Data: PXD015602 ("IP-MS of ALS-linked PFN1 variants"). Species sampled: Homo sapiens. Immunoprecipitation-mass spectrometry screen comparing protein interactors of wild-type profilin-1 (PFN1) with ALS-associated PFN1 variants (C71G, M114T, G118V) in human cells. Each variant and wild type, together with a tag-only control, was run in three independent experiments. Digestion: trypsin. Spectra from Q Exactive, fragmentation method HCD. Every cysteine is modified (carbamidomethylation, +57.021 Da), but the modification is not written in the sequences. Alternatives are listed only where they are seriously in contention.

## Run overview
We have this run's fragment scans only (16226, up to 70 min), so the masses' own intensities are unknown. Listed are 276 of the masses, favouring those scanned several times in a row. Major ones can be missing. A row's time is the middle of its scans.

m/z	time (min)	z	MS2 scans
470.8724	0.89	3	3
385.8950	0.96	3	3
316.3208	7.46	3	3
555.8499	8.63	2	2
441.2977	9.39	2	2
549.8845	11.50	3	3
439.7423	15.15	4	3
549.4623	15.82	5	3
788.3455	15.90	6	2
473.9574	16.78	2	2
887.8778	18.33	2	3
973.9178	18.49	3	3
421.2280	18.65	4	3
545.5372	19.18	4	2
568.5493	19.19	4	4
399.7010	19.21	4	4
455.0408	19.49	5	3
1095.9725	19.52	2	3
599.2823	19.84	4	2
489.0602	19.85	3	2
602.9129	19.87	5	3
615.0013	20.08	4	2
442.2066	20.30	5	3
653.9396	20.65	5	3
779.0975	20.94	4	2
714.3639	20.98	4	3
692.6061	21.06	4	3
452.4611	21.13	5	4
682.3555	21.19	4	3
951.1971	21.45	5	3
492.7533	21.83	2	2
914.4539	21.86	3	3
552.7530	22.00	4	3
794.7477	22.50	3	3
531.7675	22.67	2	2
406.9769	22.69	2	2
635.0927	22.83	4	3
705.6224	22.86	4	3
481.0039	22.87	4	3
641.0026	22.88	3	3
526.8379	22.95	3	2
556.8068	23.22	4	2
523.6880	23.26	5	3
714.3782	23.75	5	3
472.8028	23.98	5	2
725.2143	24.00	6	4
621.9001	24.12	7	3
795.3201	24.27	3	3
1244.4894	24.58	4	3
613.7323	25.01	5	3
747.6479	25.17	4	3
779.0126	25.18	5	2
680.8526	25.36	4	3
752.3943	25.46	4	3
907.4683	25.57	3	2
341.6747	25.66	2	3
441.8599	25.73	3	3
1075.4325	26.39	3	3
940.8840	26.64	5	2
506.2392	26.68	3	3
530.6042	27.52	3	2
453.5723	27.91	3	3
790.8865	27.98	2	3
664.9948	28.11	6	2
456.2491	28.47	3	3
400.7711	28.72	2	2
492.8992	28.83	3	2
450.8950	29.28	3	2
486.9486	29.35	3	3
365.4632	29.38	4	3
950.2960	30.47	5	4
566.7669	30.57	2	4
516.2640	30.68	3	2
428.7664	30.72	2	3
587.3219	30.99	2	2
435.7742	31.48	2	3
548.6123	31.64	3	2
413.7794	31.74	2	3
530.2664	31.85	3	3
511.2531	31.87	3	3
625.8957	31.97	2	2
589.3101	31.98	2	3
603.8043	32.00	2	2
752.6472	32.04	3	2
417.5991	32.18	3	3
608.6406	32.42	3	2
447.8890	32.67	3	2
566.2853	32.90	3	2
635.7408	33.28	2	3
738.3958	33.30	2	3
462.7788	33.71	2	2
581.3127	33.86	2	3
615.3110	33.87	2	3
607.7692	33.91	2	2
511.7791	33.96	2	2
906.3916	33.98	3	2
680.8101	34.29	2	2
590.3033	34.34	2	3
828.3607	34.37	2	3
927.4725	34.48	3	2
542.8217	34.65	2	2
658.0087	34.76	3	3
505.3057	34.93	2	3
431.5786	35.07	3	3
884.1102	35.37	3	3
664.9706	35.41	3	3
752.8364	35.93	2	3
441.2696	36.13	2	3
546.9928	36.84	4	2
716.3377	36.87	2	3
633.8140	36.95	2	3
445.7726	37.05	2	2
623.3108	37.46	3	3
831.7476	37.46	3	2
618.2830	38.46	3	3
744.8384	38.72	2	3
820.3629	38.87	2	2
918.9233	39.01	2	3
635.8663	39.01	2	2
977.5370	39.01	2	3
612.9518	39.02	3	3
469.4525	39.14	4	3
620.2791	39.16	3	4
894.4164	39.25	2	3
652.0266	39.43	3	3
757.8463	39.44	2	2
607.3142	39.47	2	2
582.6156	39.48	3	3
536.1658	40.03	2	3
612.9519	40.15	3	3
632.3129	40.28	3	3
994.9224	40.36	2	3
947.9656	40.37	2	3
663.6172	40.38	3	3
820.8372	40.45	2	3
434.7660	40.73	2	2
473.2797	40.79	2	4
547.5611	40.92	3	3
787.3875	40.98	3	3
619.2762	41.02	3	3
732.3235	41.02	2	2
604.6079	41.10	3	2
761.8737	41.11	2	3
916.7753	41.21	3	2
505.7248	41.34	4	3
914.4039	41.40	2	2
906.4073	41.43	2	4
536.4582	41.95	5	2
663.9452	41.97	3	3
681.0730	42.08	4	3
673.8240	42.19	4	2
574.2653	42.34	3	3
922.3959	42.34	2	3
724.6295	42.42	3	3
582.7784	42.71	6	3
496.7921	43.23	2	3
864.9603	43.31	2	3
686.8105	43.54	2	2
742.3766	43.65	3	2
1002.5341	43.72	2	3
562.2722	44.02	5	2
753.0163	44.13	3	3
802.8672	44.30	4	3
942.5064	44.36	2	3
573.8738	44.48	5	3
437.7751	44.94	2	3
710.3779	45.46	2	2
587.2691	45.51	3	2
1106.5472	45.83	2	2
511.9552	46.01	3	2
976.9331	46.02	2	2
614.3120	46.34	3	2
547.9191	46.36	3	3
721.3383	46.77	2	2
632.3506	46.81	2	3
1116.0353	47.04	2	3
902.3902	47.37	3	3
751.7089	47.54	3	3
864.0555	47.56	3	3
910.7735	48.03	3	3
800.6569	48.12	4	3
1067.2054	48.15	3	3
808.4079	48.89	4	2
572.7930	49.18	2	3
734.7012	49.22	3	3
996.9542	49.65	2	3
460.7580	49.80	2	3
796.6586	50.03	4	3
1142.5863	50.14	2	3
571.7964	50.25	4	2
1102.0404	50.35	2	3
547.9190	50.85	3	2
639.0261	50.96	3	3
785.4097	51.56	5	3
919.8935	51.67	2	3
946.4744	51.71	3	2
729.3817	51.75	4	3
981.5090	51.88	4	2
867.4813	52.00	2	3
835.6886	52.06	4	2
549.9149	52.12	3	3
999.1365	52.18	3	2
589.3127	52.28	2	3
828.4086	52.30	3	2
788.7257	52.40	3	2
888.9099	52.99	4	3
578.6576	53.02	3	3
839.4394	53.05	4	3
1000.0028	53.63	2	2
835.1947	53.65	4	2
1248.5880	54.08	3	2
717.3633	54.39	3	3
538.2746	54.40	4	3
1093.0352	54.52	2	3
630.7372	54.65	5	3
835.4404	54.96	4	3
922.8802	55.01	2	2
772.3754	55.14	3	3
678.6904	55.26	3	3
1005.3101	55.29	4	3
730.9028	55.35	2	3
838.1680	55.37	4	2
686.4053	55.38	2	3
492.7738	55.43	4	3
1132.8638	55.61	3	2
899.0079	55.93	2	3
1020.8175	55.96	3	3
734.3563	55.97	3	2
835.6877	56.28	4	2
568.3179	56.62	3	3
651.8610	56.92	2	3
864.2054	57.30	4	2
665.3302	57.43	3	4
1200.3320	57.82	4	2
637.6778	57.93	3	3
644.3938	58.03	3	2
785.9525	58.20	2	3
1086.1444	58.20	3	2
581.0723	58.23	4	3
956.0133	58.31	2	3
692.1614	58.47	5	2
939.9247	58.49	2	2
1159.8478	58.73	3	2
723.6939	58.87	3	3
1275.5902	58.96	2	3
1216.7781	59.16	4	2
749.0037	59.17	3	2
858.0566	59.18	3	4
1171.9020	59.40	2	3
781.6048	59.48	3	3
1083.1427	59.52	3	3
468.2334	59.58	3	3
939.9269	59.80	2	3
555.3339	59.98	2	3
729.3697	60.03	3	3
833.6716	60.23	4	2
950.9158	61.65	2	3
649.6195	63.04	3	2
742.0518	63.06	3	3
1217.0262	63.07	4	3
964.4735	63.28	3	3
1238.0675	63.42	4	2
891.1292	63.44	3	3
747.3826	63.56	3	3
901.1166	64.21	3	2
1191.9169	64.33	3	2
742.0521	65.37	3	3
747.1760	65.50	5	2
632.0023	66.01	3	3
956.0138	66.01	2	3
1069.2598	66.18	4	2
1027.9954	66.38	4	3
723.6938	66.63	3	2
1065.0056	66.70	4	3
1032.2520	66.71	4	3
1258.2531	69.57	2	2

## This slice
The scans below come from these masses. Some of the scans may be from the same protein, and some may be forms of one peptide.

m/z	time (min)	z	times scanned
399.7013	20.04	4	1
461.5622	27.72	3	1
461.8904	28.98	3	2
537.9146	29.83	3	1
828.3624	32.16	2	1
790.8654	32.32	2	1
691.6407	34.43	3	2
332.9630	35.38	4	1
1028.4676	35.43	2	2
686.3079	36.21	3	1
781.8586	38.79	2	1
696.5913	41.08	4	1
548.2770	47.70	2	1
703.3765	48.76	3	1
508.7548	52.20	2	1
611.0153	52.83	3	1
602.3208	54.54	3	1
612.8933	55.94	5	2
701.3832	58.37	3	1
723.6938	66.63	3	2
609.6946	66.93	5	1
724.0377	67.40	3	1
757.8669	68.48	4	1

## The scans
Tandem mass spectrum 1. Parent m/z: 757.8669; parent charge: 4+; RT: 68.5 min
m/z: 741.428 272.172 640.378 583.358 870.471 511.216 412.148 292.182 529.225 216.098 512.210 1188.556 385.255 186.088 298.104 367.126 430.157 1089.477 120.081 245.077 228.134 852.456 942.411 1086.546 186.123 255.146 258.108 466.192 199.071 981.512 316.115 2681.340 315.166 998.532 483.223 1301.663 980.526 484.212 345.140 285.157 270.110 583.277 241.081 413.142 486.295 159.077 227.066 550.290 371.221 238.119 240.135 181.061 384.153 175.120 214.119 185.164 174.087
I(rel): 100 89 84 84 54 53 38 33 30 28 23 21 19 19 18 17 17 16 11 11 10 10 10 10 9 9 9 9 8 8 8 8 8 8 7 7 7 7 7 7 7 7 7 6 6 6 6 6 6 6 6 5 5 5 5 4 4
Proposed peptides: {"EDANVFASAMMHALEVLNSQETGPTLPR": "90%"}
Protein: Protein enabled homolog (ENAH, Q8N8S7)
Peaks accounted for: 741.428 [y7] | 272.172 [y2] | 640.378 [y6] | 583.358 [y5] | 870.471 [y8] | 511.216 [b5-H2O] | 412.148 [b4-H2O] | 292.182 [y5++] | 529.225 [b5] | 216.098 [int(SQ)] | 385.255 [y3] | 186.088 [int(AN)] | 298.104 [b3-H2O] | 430.157 [b4] | 120.081 [immonium F] | 245.077 [b2] | 228.134 [int(LN)] | 852.456 [y8-H2O] | 186.123 [int(NV-CO)] | 255.146 [y2-NH3] | 258.108 [int(QE)] | 981.512 [y9-NH3] | 316.115 [b3] | 315.166 [int(LNS)] | 998.532 [y9] | 980.526 [y9-H2O] | 345.140 [int(SQE)] | 285.157 [int(ANV)] | 159.077 [int(AS)] | 227.066 [b2-H2O] | 371.221 [y7++] | 175.120 [y1] | 214.119 [int(NV)]

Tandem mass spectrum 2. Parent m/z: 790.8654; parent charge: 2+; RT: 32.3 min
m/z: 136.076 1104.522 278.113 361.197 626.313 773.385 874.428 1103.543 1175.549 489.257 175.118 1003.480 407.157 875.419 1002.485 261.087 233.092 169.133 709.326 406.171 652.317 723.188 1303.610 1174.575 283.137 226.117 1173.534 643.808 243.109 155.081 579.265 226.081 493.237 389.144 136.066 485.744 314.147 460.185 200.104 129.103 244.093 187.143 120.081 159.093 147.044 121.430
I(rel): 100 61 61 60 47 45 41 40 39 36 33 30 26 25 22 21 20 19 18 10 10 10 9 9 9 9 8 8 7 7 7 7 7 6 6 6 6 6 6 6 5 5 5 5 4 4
Proposed peptides: {"YNQATQ(+0.98)TFHQWR": "75%", "YNQ(+0.98)ATQTFHQWR": "15%"}
Protein: Protein enabled homolog (ENAH, Q8N8S7)
Fragments explained for the leading candidate: 136.076 [immonium Y] | 1104.522 [y8] | 278.113 [b2] | 361.197 [y2] | 626.313 [y4] | 773.385 [y5] | 874.428 [y6] | 1175.549 [y9] | 489.257 [y3] | 175.118 [y1] | 1003.480 [y7] | 261.087 [b2-NH3] | 709.326 [y11++] | 406.171 [b3] | 652.317 [y10++] | 1303.610 [y10] | 643.808 [y10-NH3++] | 243.109 [int(NQ)] | 493.237 [y7-H2O++] | 389.144 [b3-NH3] | 314.147 [int(NQA)] | 460.185 [b4-NH3] | 200.104 [int(QA)] | 120.081 [immonium F] | 159.093 [immonium W]

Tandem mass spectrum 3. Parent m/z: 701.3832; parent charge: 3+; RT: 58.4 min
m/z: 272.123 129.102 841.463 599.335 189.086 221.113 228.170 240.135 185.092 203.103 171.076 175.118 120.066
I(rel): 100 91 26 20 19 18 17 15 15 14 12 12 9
Proposed peptides: {"VKEEIIDAIRQELSGISTT": "90%"}
Protein: Ena/VASP-like protein (EVL, Q9UI08)
Peaks accounted for: 841.463 [b15++] | 599.335 [b5] | 221.113 [y2] | 228.170 [b2] | 203.103 [y2-H2O] | 120.066 [y1]

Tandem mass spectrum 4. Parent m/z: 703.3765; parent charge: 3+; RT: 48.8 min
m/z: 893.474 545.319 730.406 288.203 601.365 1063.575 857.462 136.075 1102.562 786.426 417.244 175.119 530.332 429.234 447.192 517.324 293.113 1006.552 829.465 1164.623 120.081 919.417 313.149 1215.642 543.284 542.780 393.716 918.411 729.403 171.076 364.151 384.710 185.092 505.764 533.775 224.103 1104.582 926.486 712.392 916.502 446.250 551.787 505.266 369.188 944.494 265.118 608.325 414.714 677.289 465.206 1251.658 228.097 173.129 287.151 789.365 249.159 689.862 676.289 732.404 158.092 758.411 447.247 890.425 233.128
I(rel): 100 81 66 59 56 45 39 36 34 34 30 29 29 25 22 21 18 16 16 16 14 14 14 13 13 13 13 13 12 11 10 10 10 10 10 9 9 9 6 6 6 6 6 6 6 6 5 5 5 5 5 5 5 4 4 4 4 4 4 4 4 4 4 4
Proposed peptides: {"FRAAVPSGASTGIYEALELR": "99%"}
Protein: Alpha-enolase (ENO1, P06733) (or a close relative)
Peaks accounted for: 893.474 [y7] | 545.319 [b5] | 730.406 [y6] | 288.203 [y2] | 601.365 [y5] | 1063.575 [y9] | 857.462 [b9] | 136.075 [immonium Y] | 1102.562 [b12] | 786.426 [b8] | 417.244 [y3] | 175.119 [y1] | 530.332 [y4] | 429.234 [b9++] | 517.324 [a5] | 293.113 [int(YE)] | 1006.552 [y8] | 829.465 [a9] | 1164.623 [y10] | 120.081 [immonium F] | 313.149 [int(PSGA)] | 1215.642 [b13] | 543.284 [b12-H2O++ isotope] | 542.780 [b12-H2O++] | 393.716 [b8++] | 729.403 [b7] | 364.151 [int(YEA)] | 384.710 [b8-H2O++] | 185.092 [int(PS)] | 926.486 [b10-H2O] | 712.392 [y6-H2O] | 916.502 [a10] | 446.250 [b4] | 551.787 [b12++] | 944.494 [b10] | 265.118 [int(YE-CO)] | 608.325 [b13++] | 1251.658 [y11] | 287.151 [b2-NH3] | 689.862 [b14++] | 158.092 [y1-NH3]

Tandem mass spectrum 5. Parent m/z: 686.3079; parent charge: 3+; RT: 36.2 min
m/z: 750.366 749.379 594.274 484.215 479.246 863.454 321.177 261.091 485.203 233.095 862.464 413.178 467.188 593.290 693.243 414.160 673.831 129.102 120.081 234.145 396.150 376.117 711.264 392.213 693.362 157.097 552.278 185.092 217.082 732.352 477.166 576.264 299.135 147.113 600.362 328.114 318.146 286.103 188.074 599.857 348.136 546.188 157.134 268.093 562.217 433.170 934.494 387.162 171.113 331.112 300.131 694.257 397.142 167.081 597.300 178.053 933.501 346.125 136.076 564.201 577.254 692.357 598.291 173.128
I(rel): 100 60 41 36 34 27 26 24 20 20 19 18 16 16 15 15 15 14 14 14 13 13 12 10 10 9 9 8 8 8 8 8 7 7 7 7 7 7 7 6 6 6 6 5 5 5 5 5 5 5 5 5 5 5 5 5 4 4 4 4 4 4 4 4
Proposed peptides: {"MEDTSFPSGGN(+0.98)AIGVNSASSK": "85%"}
Protein: Protein enabled homolog (ENAH, Q8N8S7)
Peaks accounted for: 749.379 [y8] | 479.246 [y5] | 321.177 [y3] | 261.091 [b2] | 485.203 [int(PSGGN(+0.98)A)] | 233.095 [a2] | 862.464 [y9] | 593.290 [y6] | 414.160 [int(PSGGN(+0.98))] | 673.831 [y15++] | 129.102 [y1-H2O] | 120.081 [immonium F] | 234.145 [y2] | 376.117 [b3] | 711.264 [b6] | 392.213 [y4] | 157.097 [int(GV)] | 185.092 [int(PS)] | 217.082 [int(DT)] | 732.352 [y8-NH3] | 477.166 [b4] | 576.264 [y6-NH3] | 299.135 [int(PSGG)] | 147.113 [y1] | 328.114 [int(EDT-H2O)] | 546.188 [b5-H2O] | 171.113 [int(IG)] | 167.081 [int(PS-H2O)] | 933.501 [y10] | 346.125 [int(EDT)] | 564.201 [b5] | 692.357 [y7]

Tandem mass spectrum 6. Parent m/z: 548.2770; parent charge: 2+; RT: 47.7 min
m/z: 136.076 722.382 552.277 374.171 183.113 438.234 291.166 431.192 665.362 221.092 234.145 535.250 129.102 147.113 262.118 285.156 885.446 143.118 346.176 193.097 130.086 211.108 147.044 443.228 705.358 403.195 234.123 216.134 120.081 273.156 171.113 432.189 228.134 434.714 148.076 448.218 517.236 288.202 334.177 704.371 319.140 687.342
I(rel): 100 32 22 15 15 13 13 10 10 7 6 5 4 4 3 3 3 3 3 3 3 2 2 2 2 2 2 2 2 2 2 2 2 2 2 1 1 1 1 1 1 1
Proposed peptides: {"(-17.03)-QVYGLNFGSK": "99%"}
Protein: Protein enabled homolog (ENAH, Q8N8S7)
Peaks accounted for: 136.076 [immonium Y] | 722.382 [y7] | 552.277 [y5] | 374.171 [b3] | 183.113 [a2] | 438.234 [y4] | 291.166 [y3] | 431.192 [b4] | 665.362 [y6] | 221.092 [int(YG)] | 234.145 [y2] | 535.250 [y5-NH3] | 129.102 [y1-H2O] | 147.113 [y1] | 262.118 [int(NF)] | 285.156 [int(GLN)] | 885.446 [y8] | 143.118 [int(GL-CO)] | 346.176 [a3] | 193.097 [b2-H2O] | 130.086 [y1-NH3] | 211.108 [b2] | 443.228 [y8++] | 705.358 [y7-NH3] | 403.195 [a4] | 234.123 [int(NF-CO)] | 216.134 [y2-H2O] | 120.081 [immonium F] | 273.156 [y3-H2O] | 171.113 [int(GL)] | 228.134 [int(LN)] | 434.714 [y8-NH3++] | 448.218 [int(YGLN)] | 334.177 [int(YGL)] | 704.371 [y7-H2O] | 319.140 [int(NFG)]

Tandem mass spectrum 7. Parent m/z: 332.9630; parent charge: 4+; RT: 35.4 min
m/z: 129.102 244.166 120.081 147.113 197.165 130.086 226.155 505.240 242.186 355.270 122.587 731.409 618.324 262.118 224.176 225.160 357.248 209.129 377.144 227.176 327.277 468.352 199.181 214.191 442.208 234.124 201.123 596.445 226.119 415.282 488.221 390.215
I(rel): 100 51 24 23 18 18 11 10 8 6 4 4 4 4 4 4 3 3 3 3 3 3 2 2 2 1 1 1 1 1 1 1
Proposed peptides: {"KIIIKNFDIPK": "99%"}
Protein: Prolactin-inducible protein (PIP, P12273)
Peaks accounted for: 129.102 [y1-H2O] | 244.166 [y2] | 120.081 [immonium F] | 147.113 [y1] | 130.086 [y1-NH3] | 226.155 [y2-H2O] | 505.240 [int(KNFD)] | 242.186 [b2] | 355.270 [b3] | 122.587 [y2++] | 262.118 [int(NF)] | 224.176 [b2-H2O] | 225.160 [b2-NH3] | 357.248 [y3] | 377.144 [int(NFD)] | 227.176 [int(II)] | 327.277 [a3] | 468.352 [b4] | 199.181 [int(II-CO)] | 214.191 [a2] | 234.124 [int(NF-CO)] | 596.445 [b5] | 390.215 [int(KNF)]

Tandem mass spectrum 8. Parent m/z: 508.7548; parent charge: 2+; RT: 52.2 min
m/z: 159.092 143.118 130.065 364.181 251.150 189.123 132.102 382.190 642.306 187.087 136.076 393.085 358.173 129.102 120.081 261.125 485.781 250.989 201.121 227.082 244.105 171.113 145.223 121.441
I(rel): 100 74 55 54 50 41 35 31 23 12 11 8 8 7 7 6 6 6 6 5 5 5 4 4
Proposed peptides: {"HLMPYWGI": "99%"}
Protein: Dual specificity protein phosphatase 14 (DUSP14, O95147)
Peaks accounted for: 159.092 [immonium W] | 364.181 [b3-H2O] | 251.150 [b2] | 189.123 [y2] | 132.102 [y1] | 382.190 [b3] | 642.306 [b5] | 136.076 [immonium Y] | 261.125 [int(PY)] | 171.113 [y2-H2O]

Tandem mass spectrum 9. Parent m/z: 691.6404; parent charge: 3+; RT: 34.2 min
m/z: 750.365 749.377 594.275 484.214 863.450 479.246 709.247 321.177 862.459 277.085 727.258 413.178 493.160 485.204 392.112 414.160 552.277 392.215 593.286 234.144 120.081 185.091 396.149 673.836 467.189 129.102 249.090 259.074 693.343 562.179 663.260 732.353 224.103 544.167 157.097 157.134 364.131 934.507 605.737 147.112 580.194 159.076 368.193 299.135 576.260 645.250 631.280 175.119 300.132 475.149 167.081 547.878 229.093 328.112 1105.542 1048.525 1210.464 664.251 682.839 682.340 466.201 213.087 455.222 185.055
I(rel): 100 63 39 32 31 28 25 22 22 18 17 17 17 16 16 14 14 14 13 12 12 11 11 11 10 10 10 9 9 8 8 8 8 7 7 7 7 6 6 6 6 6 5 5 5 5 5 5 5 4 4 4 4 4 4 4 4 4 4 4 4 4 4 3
Against scan 5, the neutral mass is about 16.00 Da heavier. The peaks in common include that scan's y1, y2, y3, y4, y5 and y15++. Moved by the same mass: that scan's b2 to 277.085, b3 to 392.112, b4 to 493.160, b5 to 580.194, b6 to 727.258.
Proposed peptides: {"M(+15.99)EDTSFPSGGNAIGVN(+0.98)SASSK": "98%"}
Protein: Protein enabled homolog (ENAH, Q8N8S7)
Peaks accounted for: 750.365 [y8] | 594.275 [y6] | 484.214 [int(PSGGNA)] | 863.450 [y9] | 479.246 [y5] | 709.247 [b6-H2O] | 321.177 [y3] | 277.085 [b2] | 727.258 [b6] | 413.178 [int(PSGGN)] | 493.160 [b4] | 392.112 [b3] | 392.215 [y4] | 234.144 [y2] | 120.081 [immonium F] | 185.091 [int(PS)] | 673.836 [y15++] | 129.102 [y1-H2O] | 249.090 [a2] | 259.074 [b2-H2O] | 693.343 [y7] | 562.179 [b5-H2O] | 663.260 [b6-CH4SO] | 732.353 [y8-H2O] | 157.097 [int(GV)] | 147.112 [y1] | 580.194 [b5] | 159.076 [int(SA)] | 299.135 [int(PSGG)] | 576.260 [y6-H2O] | 300.132 [int(GGNA)] | 475.149 [b4-H2O] | 167.081 [int(PS-H2O)] | 229.093 [int(GGN)] | 328.112 [b3-CH4SO] | 1105.542 [y12] | 1048.525 [y11] | 1210.464 [b12] | 213.087 [b2-CH4SO]

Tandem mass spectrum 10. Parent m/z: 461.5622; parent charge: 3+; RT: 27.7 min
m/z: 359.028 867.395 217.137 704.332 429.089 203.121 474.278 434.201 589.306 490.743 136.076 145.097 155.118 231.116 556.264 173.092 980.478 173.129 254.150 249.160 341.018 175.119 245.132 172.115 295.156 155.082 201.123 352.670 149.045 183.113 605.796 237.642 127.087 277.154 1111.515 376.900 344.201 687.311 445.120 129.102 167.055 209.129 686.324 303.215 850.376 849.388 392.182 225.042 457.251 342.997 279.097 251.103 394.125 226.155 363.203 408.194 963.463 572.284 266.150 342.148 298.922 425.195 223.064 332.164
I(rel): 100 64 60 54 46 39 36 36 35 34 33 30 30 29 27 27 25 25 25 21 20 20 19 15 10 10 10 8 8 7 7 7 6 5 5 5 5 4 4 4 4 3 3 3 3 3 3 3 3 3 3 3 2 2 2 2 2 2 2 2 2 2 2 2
Proposed peptides: {"ATVMLYDDGNKR": "99%"}
Protein: Vasodilator-stimulated phosphoprotein (VASP, P50552)
Peaks accounted for: 867.395 [y7] | 217.137 [int(ML-CO)] | 704.332 [y6] | 203.121 [int(VM-CO)] | 474.278 [y4] | 434.201 [y7++] | 589.306 [y5] | 490.743 [y8++] | 136.076 [immonium Y] | 145.097 [a2] | 231.116 [int(VM)] | 556.264 [y9++] | 173.092 [b2] | 980.478 [y8] | 173.129 [int(TV-CO)] | 254.150 [b3-H2O] | 249.160 [int(LY-CO)] | 175.119 [y1] | 245.132 [int(ML)] | 295.156 [y5++] | 155.082 [b2-H2O] | 201.123 [int(TV)] | 352.670 [y6++] | 183.113 [int(TV-H2O)] | 605.796 [y10++] | 237.642 [y4++] | 277.154 [int(LY)] | 1111.515 [y9] | 344.201 [int(VML)] | 687.311 [y6-NH3] | 686.324 [y6-H2O] | 303.215 [y2] | 850.376 [y7-NH3] | 849.388 [y7-H2O] | 392.182 [int(LYD)] | 457.251 [y4-NH3] | 279.097 [int(YD)] | 251.103 [int(YD-CO)] | 394.125 [int(YDD)] | 408.194 [int(MLY)] | 572.284 [y5-NH3] | 425.195 [y7-H2O++] | 332.164 [int(TVM)]

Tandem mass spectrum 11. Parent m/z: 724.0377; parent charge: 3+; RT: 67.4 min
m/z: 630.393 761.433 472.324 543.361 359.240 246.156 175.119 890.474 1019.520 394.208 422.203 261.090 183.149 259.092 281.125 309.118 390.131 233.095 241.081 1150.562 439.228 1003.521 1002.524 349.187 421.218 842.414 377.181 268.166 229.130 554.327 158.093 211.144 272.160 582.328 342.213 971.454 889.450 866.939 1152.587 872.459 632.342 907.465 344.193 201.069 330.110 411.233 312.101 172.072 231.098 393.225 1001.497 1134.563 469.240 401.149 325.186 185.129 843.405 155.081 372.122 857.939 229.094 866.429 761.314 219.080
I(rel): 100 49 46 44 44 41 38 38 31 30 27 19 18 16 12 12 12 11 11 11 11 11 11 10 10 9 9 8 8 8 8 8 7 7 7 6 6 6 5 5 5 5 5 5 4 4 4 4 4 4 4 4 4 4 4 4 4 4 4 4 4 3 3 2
Proposed peptides: {"GNGPLPLGGSGLMEEMSALLAR": "99%"}
Protein: Protein enabled homolog (ENAH, Q8N8S7)
Peaks accounted for: 630.393 [y6] | 761.433 [y7] | 472.324 [y4] | 543.361 [y5] | 359.240 [y3] | 246.156 [y2] | 175.119 [y1] | 890.474 [y8] | 1019.520 [y9] | 422.203 [b5-NH3] | 261.090 [int(ME)] | 183.149 [int(PL-CO)] | 259.092 [int(EE)] | 309.118 [b4-NH3] | 390.131 [int(MEE)] | 233.095 [int(ME-CO)] | 241.081 [int(EE-H2O)] | 1150.562 [y10] | 439.228 [b5] | 1003.521 [b12-NH3] | 421.218 [b5-H2O] | 268.166 [int(GPL)] | 229.130 [y2-NH3] | 158.093 [y1-NH3] | 211.144 [int(PL)] | 272.160 [int(SAL)] | 342.213 [y3-NH3] | 889.450 [b11-H2O] | 872.459 [y8-H2O] | 632.342 [b7-NH3] | 907.465 [b11] | 201.069 [int(MS-H2O)] | 411.233 [a5] | 172.072 [b2] | 231.098 [int(EE-CO)] | 1134.563 [b13-NH3] | 469.240 [int(PLGGSG)] | 325.186 [int(PLGG)] | 185.129 [int(AL)] | 155.081 [int(GP)] | 372.122 [int(MEE-H2O)] | 229.094 [b3] | 219.080 [int(MS)]

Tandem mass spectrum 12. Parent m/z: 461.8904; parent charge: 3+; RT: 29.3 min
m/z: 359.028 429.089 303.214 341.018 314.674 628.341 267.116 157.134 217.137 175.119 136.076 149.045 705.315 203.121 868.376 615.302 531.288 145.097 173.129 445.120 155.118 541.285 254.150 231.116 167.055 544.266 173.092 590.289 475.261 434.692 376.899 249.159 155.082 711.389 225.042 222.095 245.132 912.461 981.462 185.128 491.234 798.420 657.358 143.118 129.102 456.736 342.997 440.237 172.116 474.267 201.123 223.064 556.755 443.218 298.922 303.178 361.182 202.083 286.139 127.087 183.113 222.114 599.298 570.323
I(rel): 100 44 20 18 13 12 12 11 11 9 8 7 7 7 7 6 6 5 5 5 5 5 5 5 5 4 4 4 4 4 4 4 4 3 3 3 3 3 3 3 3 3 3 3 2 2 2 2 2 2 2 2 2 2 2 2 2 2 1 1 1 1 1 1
Compared with scan 10, this peptide measures about 0.98 Da heavier. The peaks in common include scan 10's b2, y1 and y2. Shifted by that mass, divided by the ion's charge: that scan's y4 to 475.261, y5 to 590.289, y6 to 705.315, y7 to 868.376, y7++ to 434.692.
Proposed peptides: {"ATVMLYDDGN(+0.98)KR": "98%"}
Protein: Vasodilator-stimulated phosphoprotein (VASP, P50552)
Peaks accounted for: 303.214 [y2] | 175.119 [y1] | 136.076 [immonium Y] | 705.315 [y6] | 868.376 [y7] | 145.097 [a2] | 254.150 [b3-H2O] | 173.092 [b2] | 590.289 [y5] | 475.261 [y4] | 434.692 [y7++] | 155.082 [b2-H2O] | 981.462 [y8] | 491.234 [y8++] | 556.755 [y9++]

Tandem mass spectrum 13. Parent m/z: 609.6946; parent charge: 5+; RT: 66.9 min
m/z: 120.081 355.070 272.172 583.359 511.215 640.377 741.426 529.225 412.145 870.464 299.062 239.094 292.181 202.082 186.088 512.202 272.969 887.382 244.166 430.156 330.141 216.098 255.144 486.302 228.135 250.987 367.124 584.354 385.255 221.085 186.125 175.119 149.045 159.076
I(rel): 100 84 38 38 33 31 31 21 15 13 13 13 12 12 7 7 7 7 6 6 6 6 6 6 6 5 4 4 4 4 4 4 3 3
Proposed peptides: {"EDANVFASAMM(+15.99)HALEVLNSQETGPTLPR": "50%", "EDANVFASAM(+15.99)MHALEVLNSQETGPTLPR": "40%"}
Protein: Protein enabled homolog (ENAH, Q8N8S7)
Fragments explained for the leading candidate: 120.081 [immonium F] | 272.172 [y2] | 583.359 [y5] | 511.215 [b5-H2O] | 640.377 [y6] | 741.426 [y7] | 529.225 [b5] | 412.145 [b4-H2O] | 870.464 [y8] | 292.181 [y5++] | 202.082 [int(NS)] | 186.088 [int(AN)] | 512.202 [b5-NH3] | 887.382 [b9-H2O] | 430.156 [b4] | 330.141 [int(NSQ)] | 216.098 [int(SQ)] | 255.144 [y2-NH3] | 486.302 [y4] | 228.135 [int(LN)] | 385.255 [y3] | 175.119 [y1] | 159.076 [int(AS)]

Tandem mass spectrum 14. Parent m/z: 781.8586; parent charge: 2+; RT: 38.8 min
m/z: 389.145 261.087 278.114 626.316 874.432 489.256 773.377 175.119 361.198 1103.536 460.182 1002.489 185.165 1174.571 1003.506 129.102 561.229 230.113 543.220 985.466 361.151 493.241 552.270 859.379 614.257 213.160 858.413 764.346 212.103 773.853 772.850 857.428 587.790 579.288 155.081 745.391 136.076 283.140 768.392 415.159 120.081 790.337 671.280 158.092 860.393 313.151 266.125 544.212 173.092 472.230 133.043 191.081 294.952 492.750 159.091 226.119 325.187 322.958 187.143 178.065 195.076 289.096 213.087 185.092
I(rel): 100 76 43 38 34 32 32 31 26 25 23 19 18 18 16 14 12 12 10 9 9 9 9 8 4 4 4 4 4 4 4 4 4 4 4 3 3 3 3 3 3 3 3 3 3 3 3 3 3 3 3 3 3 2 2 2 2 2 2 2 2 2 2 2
Proposed peptides: {"YNQ(-17.03)ATQTFHQWR": "45%", "YN(-17.03)QATQTFHQWR": "30%"}
Protein: Protein enabled homolog (ENAH, Q8N8S7), if the peptide is right
Fragments explained for the leading candidate: 389.145 [b3] | 261.087 [b2-NH3] | 278.114 [b2] | 626.316 [y4] | 874.432 [y6] | 489.256 [y3] | 773.377 [y5] | 175.119 [y1] | 361.198 [y2] | 1103.536 [y8] | 460.182 [b4] | 1002.489 [y7] | 1174.571 [y9] | 561.229 [b5] | 230.113 [int(TQ)] | 543.220 [b5-H2O] | 985.466 [y7-NH3] | 361.151 [a3] | 552.270 [y8++] | 212.103 [int(TQ-H2O)] | 772.850 [precursor-H2O++] | 587.790 [y9++] | 155.081 [int(AT-H2O)] | 136.076 [immonium Y] | 120.081 [immonium F] | 790.337 [b7] | 671.280 [b6-H2O] | 158.092 [y1-NH3] | 266.125 [int(HQ)] | 173.092 [int(AT)] | 472.230 [y3-NH3] | 159.091 [immonium W]

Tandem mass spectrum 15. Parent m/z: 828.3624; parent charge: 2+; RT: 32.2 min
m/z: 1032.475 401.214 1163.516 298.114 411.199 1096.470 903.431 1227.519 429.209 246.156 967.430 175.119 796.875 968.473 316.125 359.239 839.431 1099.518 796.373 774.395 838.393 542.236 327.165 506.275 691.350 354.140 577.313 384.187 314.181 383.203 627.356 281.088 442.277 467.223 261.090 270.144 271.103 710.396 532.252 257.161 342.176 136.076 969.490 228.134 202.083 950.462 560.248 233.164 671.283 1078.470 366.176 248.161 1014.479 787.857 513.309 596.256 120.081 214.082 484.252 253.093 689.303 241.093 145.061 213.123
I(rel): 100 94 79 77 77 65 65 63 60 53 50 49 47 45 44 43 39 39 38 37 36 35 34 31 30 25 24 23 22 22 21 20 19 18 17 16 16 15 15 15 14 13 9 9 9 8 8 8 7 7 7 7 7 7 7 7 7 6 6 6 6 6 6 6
Proposed peptides: {"SGGGGLMEEM(+15.99)NAM(+15.99)LAR": "99%"}
Protein: Vasodilator-stimulated phosphoprotein (VASP, P50552)
Peaks accounted for: 1032.475 [y9-CH4SO] | 401.214 [a6] | 1163.516 [y10-CH4SO] | 298.114 [b5-H2O] | 411.199 [b6-H2O] | 1096.470 [y9] | 903.431 [y8-CH4SO] | 1227.519 [y10] | 429.209 [b6] | 246.156 [y2] | 967.430 [y8] | 175.119 [y1] | 316.125 [b5] | 359.239 [y3] | 774.395 [y7-CH4SO] | 838.393 [y7] | 542.236 [b7-H2O] | 506.275 [y4] | 691.350 [y6] | 577.313 [y5] | 627.356 [y6-CH4SO] | 442.277 [y4-CH4SO] | 261.090 [int(ME)] | 532.252 [a7] | 228.134 [int(GGL)] | 202.083 [b3] | 560.248 [b7] | 671.283 [b8-H2O] | 1078.470 [y9-H2O] | 241.093 [b4-H2O] | 145.061 [b2]

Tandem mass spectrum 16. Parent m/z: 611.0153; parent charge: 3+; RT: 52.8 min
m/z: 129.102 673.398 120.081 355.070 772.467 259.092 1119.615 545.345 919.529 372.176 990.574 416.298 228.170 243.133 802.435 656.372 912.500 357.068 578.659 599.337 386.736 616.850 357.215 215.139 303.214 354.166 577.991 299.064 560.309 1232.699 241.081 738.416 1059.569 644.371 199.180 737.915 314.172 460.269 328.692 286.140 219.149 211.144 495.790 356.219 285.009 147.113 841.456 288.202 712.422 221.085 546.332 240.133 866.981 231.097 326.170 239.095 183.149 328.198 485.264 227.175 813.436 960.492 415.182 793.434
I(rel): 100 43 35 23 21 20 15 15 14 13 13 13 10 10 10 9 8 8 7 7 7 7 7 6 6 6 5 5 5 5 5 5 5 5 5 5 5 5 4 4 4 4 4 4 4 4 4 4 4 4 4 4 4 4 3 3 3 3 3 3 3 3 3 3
Proposed peptides: {"VKEEIIEAFVQELRK": "99%"}
Protein: Vasodilator-stimulated phosphoprotein (VASP, P50552)
Peaks accounted for: 129.102 [y1-H2O] | 673.398 [y5] | 120.081 [immonium F] | 772.467 [y6] | 259.092 [int(EE)] | 1119.615 [y9] | 545.345 [y4] | 919.529 [y7] | 372.176 [int(EEI)] | 990.574 [y8] | 416.298 [y3] | 228.170 [b2] | 243.133 [int(EI)] | 802.435 [y13++] | 656.372 [y5-NH3] | 912.500 [b8] | 599.337 [b5] | 386.736 [y6++] | 616.850 [y10++] | 357.215 [b3] | 215.139 [int(EI-CO)] | 303.214 [y2] | 354.166 [int(EEI-H2O)] | 577.991 [y14+++] | 560.309 [y9++] | 1232.699 [y10] | 241.081 [int(EE-H2O)] | 738.416 [y12++ isotope] | 1059.569 [b9] | 199.180 [int(II-CO)] | 737.915 [y12++] | 314.172 [int(IEA)] | 460.269 [y7++] | 328.692 [y5-NH3++] | 211.144 [b2-NH3] | 495.790 [y8++] | 356.219 [int(EII)] | 147.113 [y1] | 841.456 [b7] | 712.422 [b6] | 231.097 [int(EE-CO)] | 328.198 [y5-H2O++] | 227.175 [int(II)] | 793.434 [y13-H2O++]

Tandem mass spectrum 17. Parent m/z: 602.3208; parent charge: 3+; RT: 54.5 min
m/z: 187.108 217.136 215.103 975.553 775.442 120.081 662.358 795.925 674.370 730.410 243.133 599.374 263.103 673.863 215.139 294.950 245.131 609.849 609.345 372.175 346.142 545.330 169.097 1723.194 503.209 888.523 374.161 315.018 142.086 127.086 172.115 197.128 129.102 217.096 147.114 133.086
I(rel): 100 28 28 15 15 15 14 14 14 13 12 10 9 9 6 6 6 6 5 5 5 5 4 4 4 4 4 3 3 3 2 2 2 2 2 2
Proposed peptides: {"DVMLEELSLLTNRGSK": "99%"}
Protein: Myozenin-1 (MYOZ1, Q9NP98)
Peaks accounted for: 187.108 [a2] | 217.136 [int(ML-CO)] | 215.103 [b2] | 975.553 [y9] | 775.442 [y7] | 662.358 [y6] | 795.925 [y14++] | 674.370 [y12++ isotope] | 730.410 [y13++] | 243.133 [int(LE)] | 673.863 [y12++] | 215.139 [int(LT)] | 245.131 [int(ML)] | 609.849 [y11++ isotope] | 609.345 [y11++] | 372.175 [int(LEE)] | 346.142 [b3] | 888.523 [y8] | 197.128 [int(LT-H2O)] | 129.102 [y1-H2O] | 147.114 [y1]

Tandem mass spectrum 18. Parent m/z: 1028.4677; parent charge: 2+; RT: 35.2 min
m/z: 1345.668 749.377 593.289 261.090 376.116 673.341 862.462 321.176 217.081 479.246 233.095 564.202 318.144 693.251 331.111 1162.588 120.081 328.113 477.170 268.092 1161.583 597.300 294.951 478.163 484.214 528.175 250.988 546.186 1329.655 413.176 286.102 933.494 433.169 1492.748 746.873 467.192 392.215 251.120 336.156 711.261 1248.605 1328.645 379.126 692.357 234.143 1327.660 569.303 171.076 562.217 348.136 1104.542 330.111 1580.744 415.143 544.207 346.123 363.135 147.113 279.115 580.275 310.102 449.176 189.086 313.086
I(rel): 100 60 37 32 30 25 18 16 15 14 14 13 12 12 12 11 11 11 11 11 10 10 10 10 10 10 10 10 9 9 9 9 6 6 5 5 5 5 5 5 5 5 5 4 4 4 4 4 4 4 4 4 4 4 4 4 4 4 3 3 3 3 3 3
Compared with scan 5, this peptide measures about 0.98 Da lighter. Shared peaks include scan 5's y3, y4, y5, y6, y7, y8, y9 and y10. Moved by the same mass, divided by the ion's charge: that scan's y15++ to 673.341.
Proposed peptides: {"MEDTSFPSGGNAIGVNSASSK": "99%"}
Protein: Protein enabled homolog (ENAH, Q8N8S7)
Peaks accounted for: 1345.668 [y15] | 749.377 [y8] | 593.289 [y6] | 261.090 [b2] | 376.116 [b3] | 673.341 [y15++] | 862.462 [y9] | 321.176 [y3] | 217.081 [int(DT)] | 479.246 [y5] | 233.095 [a2] | 564.202 [b5] | 318.144 [int(TSF-H2O)] | 693.251 [b6-H2O] | 1162.588 [y13 isotope] | 120.081 [immonium F] | 328.113 [int(EDT-H2O)] | 477.170 [b4] | 1161.583 [y13] | 484.214 [int(PSGGNA)] | 546.186 [b5-H2O] | 413.176 [int(PSGGN)] | 933.494 [y10] | 1492.748 [y16] | 746.873 [y16++] | 392.215 [y4] | 336.156 [int(TSF)] | 711.261 [b6] | 1248.605 [y14] | 1328.645 [y15-NH3] | 692.357 [y7] | 234.143 [y2] | 1327.660 [y15-H2O] | 171.076 [int(TS-H2O)] | 346.123 [int(EDT)] | 147.113 [y1] | 189.086 [int(TS)]

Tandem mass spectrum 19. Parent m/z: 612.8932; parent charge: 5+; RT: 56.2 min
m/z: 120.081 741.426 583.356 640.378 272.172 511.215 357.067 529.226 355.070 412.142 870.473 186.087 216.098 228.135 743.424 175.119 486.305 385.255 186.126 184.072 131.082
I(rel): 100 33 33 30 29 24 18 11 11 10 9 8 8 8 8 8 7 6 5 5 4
Against scan 1, the neutral mass is about 31.99 Da heavier. The peaks in common include scan 1's b5, y1, y2, y3, y5, y6, y7 and y8.
Proposed peptides: {"EDANVFASAM(+15.99)M(+15.99)HALEVLNSQETGPTLPR": "90%"}
Protein: Protein enabled homolog (ENAH, Q8N8S7)
Peaks accounted for: 120.081 [immonium F] | 741.426 [y7] | 583.356 [y5] | 640.378 [y6] | 272.172 [y2] | 511.215 [b5-H2O] | 529.226 [b5] | 412.142 [b4-H2O] | 870.473 [y8] | 186.087 [int(AN)] | 216.098 [int(SQ)] | 228.135 [int(LN)] | 175.119 [y1] | 486.305 [y4] | 385.255 [y3]

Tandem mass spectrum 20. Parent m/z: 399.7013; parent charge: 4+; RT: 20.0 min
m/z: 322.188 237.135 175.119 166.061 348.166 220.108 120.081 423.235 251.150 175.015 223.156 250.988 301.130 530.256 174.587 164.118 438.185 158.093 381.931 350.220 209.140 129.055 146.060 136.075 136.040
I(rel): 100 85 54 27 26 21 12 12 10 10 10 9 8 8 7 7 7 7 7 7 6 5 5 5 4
Proposed peptides: {"VHIYHHTGNNTFR": "99%"}
Protein: Protein enabled homolog (ENAH, Q8N8S7)
Peaks accounted for: 322.188 [y2] | 237.135 [b2] | 175.119 [y1] | 120.081 [immonium F] | 423.235 [y3] | 251.150 [int(HI)] | 223.156 [int(HI-CO)] | 301.130 [int(YH)] | 530.256 [b9++] | 438.185 [int(YHH)] | 158.093 [y1-NH3] | 350.220 [b3] | 209.140 [a2] | 136.075 [immonium Y]

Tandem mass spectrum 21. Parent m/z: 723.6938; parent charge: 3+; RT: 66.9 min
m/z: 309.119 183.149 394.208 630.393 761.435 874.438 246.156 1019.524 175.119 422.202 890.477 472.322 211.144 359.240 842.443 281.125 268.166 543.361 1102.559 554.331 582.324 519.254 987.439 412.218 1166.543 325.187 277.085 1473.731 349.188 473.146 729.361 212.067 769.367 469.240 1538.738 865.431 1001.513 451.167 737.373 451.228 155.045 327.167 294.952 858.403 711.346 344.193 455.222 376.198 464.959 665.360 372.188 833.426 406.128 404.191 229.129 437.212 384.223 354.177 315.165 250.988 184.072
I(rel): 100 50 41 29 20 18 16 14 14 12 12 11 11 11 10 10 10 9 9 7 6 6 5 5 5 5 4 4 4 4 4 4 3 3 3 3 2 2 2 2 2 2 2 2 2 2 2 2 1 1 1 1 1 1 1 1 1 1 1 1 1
Relative to scan 11, the neutral mass is about 1.03 Da lighter. Shared peaks include scan 11's y2, y3, y4, y5, y6, y7, y8 and y9.
Proposed peptides: {"GN(-17.03)GPLPLGGSGLM(+15.99)EEMSALLAR": "70%"}
Protein: Protein enabled homolog (ENAH, Q8N8S7), if the peptide is right
Peaks accounted for: 309.119 [b4] | 183.149 [int(PL-CO)] | 394.208 [a5] | 630.393 [y6] | 761.435 [y7] | 874.438 [y17++] | 246.156 [y2] | 1019.524 [y9] | 175.119 [y1] | 422.202 [b5] | 890.477 [y8] | 472.322 [y4] | 211.144 [int(PL)] | 359.240 [y3] | 842.443 [y17-CH4SO++] | 281.125 [a4] | 268.166 [int(GPL)] | 543.361 [y5] | 1102.559 [y10-CH4SO] | 519.254 [b6] | 412.218 [int(PLGGS)] | 1166.543 [y10] | 325.187 [int(PLGG)] | 277.085 [int(M(+15.99)E)] | 1473.731 [y15-CH4SO] | 729.361 [b9-NH3] | 212.067 [b3] | 769.367 [y15++] | 469.240 [int(PLGGSG)] | 865.431 [y17-H2O++] | 1001.513 [y9-H2O] | 737.373 [y15-CH4SO++] | 155.045 [b2] | 406.128 [int(M(+15.99)EE)] | 404.191 [b5-H2O] | 229.129 [y2-NH3] | 315.165 [int(LGGS)] | 184.072 [a3]

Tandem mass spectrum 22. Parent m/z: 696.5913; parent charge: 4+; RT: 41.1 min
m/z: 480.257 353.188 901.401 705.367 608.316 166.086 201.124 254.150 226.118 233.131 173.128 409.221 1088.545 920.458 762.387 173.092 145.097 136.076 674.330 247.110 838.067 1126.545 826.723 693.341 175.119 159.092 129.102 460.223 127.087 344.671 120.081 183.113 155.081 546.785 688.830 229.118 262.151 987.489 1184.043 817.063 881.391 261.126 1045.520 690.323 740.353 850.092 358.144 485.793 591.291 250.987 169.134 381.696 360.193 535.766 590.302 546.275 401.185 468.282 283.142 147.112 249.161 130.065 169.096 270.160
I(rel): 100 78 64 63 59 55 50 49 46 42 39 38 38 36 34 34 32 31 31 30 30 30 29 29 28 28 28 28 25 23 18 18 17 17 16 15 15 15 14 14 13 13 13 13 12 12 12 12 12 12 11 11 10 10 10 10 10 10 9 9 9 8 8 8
Proposed peptides: {"ATVM(+15.99)LYDDGNKRW(+15.99)LPAGTGPQAFSR": "60%"}
Protein: Vasodilator-stimulated phosphoprotein (VASP, P50552), if the peptide is right
Peaks accounted for: 480.257 [y4] | 353.188 [y6++] | 705.367 [y6] | 608.316 [y5] | 201.124 [int(TV)] | 254.150 [b3-H2O] | 226.118 [int(PQ)] | 233.131 [int(M(+15.99)L-CO)] | 173.128 [int(TV-CO)] | 409.221 [y3] | 1088.545 [y11] | 920.458 [y9] | 762.387 [y7] | 173.092 [b2] | 145.097 [a2] | 136.076 [immonium Y] | 247.110 [int(VM(+15.99))] | 838.067 [y22+++] | 1126.545 [y20++] | 693.341 [y13-H2O++] | 175.119 [y1] | 159.092 [immonium W] | 344.671 [y6-NH3++] | 120.081 [immonium F] | 183.113 [int(TV-H2O)] | 155.081 [b2-H2O] | 262.151 [y2] | 987.489 [y18++] | 261.126 [int(M(+15.99)L)] | 591.291 [y5-NH3] | 381.696 [y7++] | 360.193 [int(VM(+15.99)L)] | 535.766 [y11-H2O++] | 590.302 [y5-H2O] | 401.185 [b4-H2O] | 468.282 [b5-CH4SO] | 283.142 [int(GPQ)] | 169.096 [int(PA)]

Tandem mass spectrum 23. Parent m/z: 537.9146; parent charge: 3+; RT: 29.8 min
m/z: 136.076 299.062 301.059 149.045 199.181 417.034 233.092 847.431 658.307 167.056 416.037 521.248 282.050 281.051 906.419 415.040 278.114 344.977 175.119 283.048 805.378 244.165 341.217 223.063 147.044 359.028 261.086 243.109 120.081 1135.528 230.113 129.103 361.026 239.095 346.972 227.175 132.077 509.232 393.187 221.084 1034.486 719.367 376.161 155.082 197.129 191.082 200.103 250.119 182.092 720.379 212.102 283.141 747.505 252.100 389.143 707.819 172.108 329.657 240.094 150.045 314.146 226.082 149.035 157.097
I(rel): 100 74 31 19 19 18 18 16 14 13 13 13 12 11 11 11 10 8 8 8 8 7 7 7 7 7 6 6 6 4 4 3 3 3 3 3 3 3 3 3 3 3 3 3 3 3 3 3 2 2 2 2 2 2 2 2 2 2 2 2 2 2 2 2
Proposed peptides: {"YNQATQTFHQW(+31.99)R": "90%"}
Protein: Protein enabled homolog (ENAH, Q8N8S7)
Peaks accounted for: 136.076 [immonium Y] | 658.307 [y4] | 521.248 [y3] | 906.419 [y6] | 278.114 [b2] | 175.119 [y1] | 805.378 [y5] | 261.086 [b2-NH3] | 120.081 [immonium F] | 1135.528 [y8] | 509.232 [y7-NH3++] | 393.187 [y2] | 1034.486 [y7] | 376.161 [y2-NH3] | 250.119 [a2] | 389.143 [b3-NH3] | 329.657 [y4++] | 314.146 [int(NQA)]

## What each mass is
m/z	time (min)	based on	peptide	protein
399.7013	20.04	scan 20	VHIYHHTGNNTFR	ENAH
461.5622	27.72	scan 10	ATVMLYDDGNKR	VASP
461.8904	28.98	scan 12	ATVMLYDDGN(+0.98)KR	VASP
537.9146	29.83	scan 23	YNQATQTFHQW(+31.99)R	ENAH
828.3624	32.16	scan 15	SGGGGLMEEM(+15.99)NAM(+15.99)LAR	VASP
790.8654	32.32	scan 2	YNQATQ(+0.98)TFHQWR (site uncertain)	ENAH
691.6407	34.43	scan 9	M(+15.99)EDTSFPSGGNAIGVN(+0.98)SASSK	ENAH
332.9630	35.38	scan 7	KIIIKNFDIPK	PIP
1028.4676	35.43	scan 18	MEDTSFPSGGNAIGVNSASSK	ENAH
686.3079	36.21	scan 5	MEDTSFPSGGN(+0.98)AIGVNSASSK	ENAH
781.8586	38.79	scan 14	YNQ(-17.03)ATQTFHQWR (only a guess)	ENAH, if the peptide is right
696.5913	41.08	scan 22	ATVM(+15.99)LYDDGNKRW(+15.99)LPAGTGPQAFSR (uncertain)	VASP, if the peptide is right
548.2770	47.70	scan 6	(-17.03)-QVYGLNFGSK	ENAH
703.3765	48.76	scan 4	FRAAVPSGASTGIYEALELR	ENO1 (or a close relative)
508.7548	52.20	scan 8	HLMPYWGI	DUSP14
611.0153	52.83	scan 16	VKEEIIEAFVQELRK	VASP
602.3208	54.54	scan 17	DVMLEELSLLTNRGSK	MYOZ1
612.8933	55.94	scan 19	EDANVFASAM(+15.99)M(+15.99)HALEVLNSQETGPTLPR	ENAH
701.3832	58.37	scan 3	VKEEIIDAIRQELSGISTT	EVL
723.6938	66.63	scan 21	GN(-17.03)GPLPLGGSGLM(+15.99)EEMSALLAR (uncertain)	ENAH, if the peptide is right
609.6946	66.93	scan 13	EDANVFASAMM(+15.99)HALEVLNSQETGPTLPR (site uncertain)	ENAH
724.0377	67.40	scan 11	GNGPLPLGGSGLMEEMSALLAR	ENAH
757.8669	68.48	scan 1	EDANVFASAMMHALEVLNSQETGPTLPR	ENAH

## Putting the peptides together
- Scans 1, 2, 5, 6, 9, 11, 13, 18, 19, 20 and 23: 6 peptides of Protein enabled homolog (ENAH, Q8N8S7). These scans cover residues 35-47, 70-81, 85-122, 407-427 and 433-454 of its 591 residues. Scans 14 and 21 may belong here too.
- Scans 10, 12, 15 and 16: 3 peptides of Vasodilator-stimulated phosphoprotein (VASP, P50552). These scans cover residues 11-22, 258-273 and 362-376 of its 380 residues. Scan 22 may belong here too.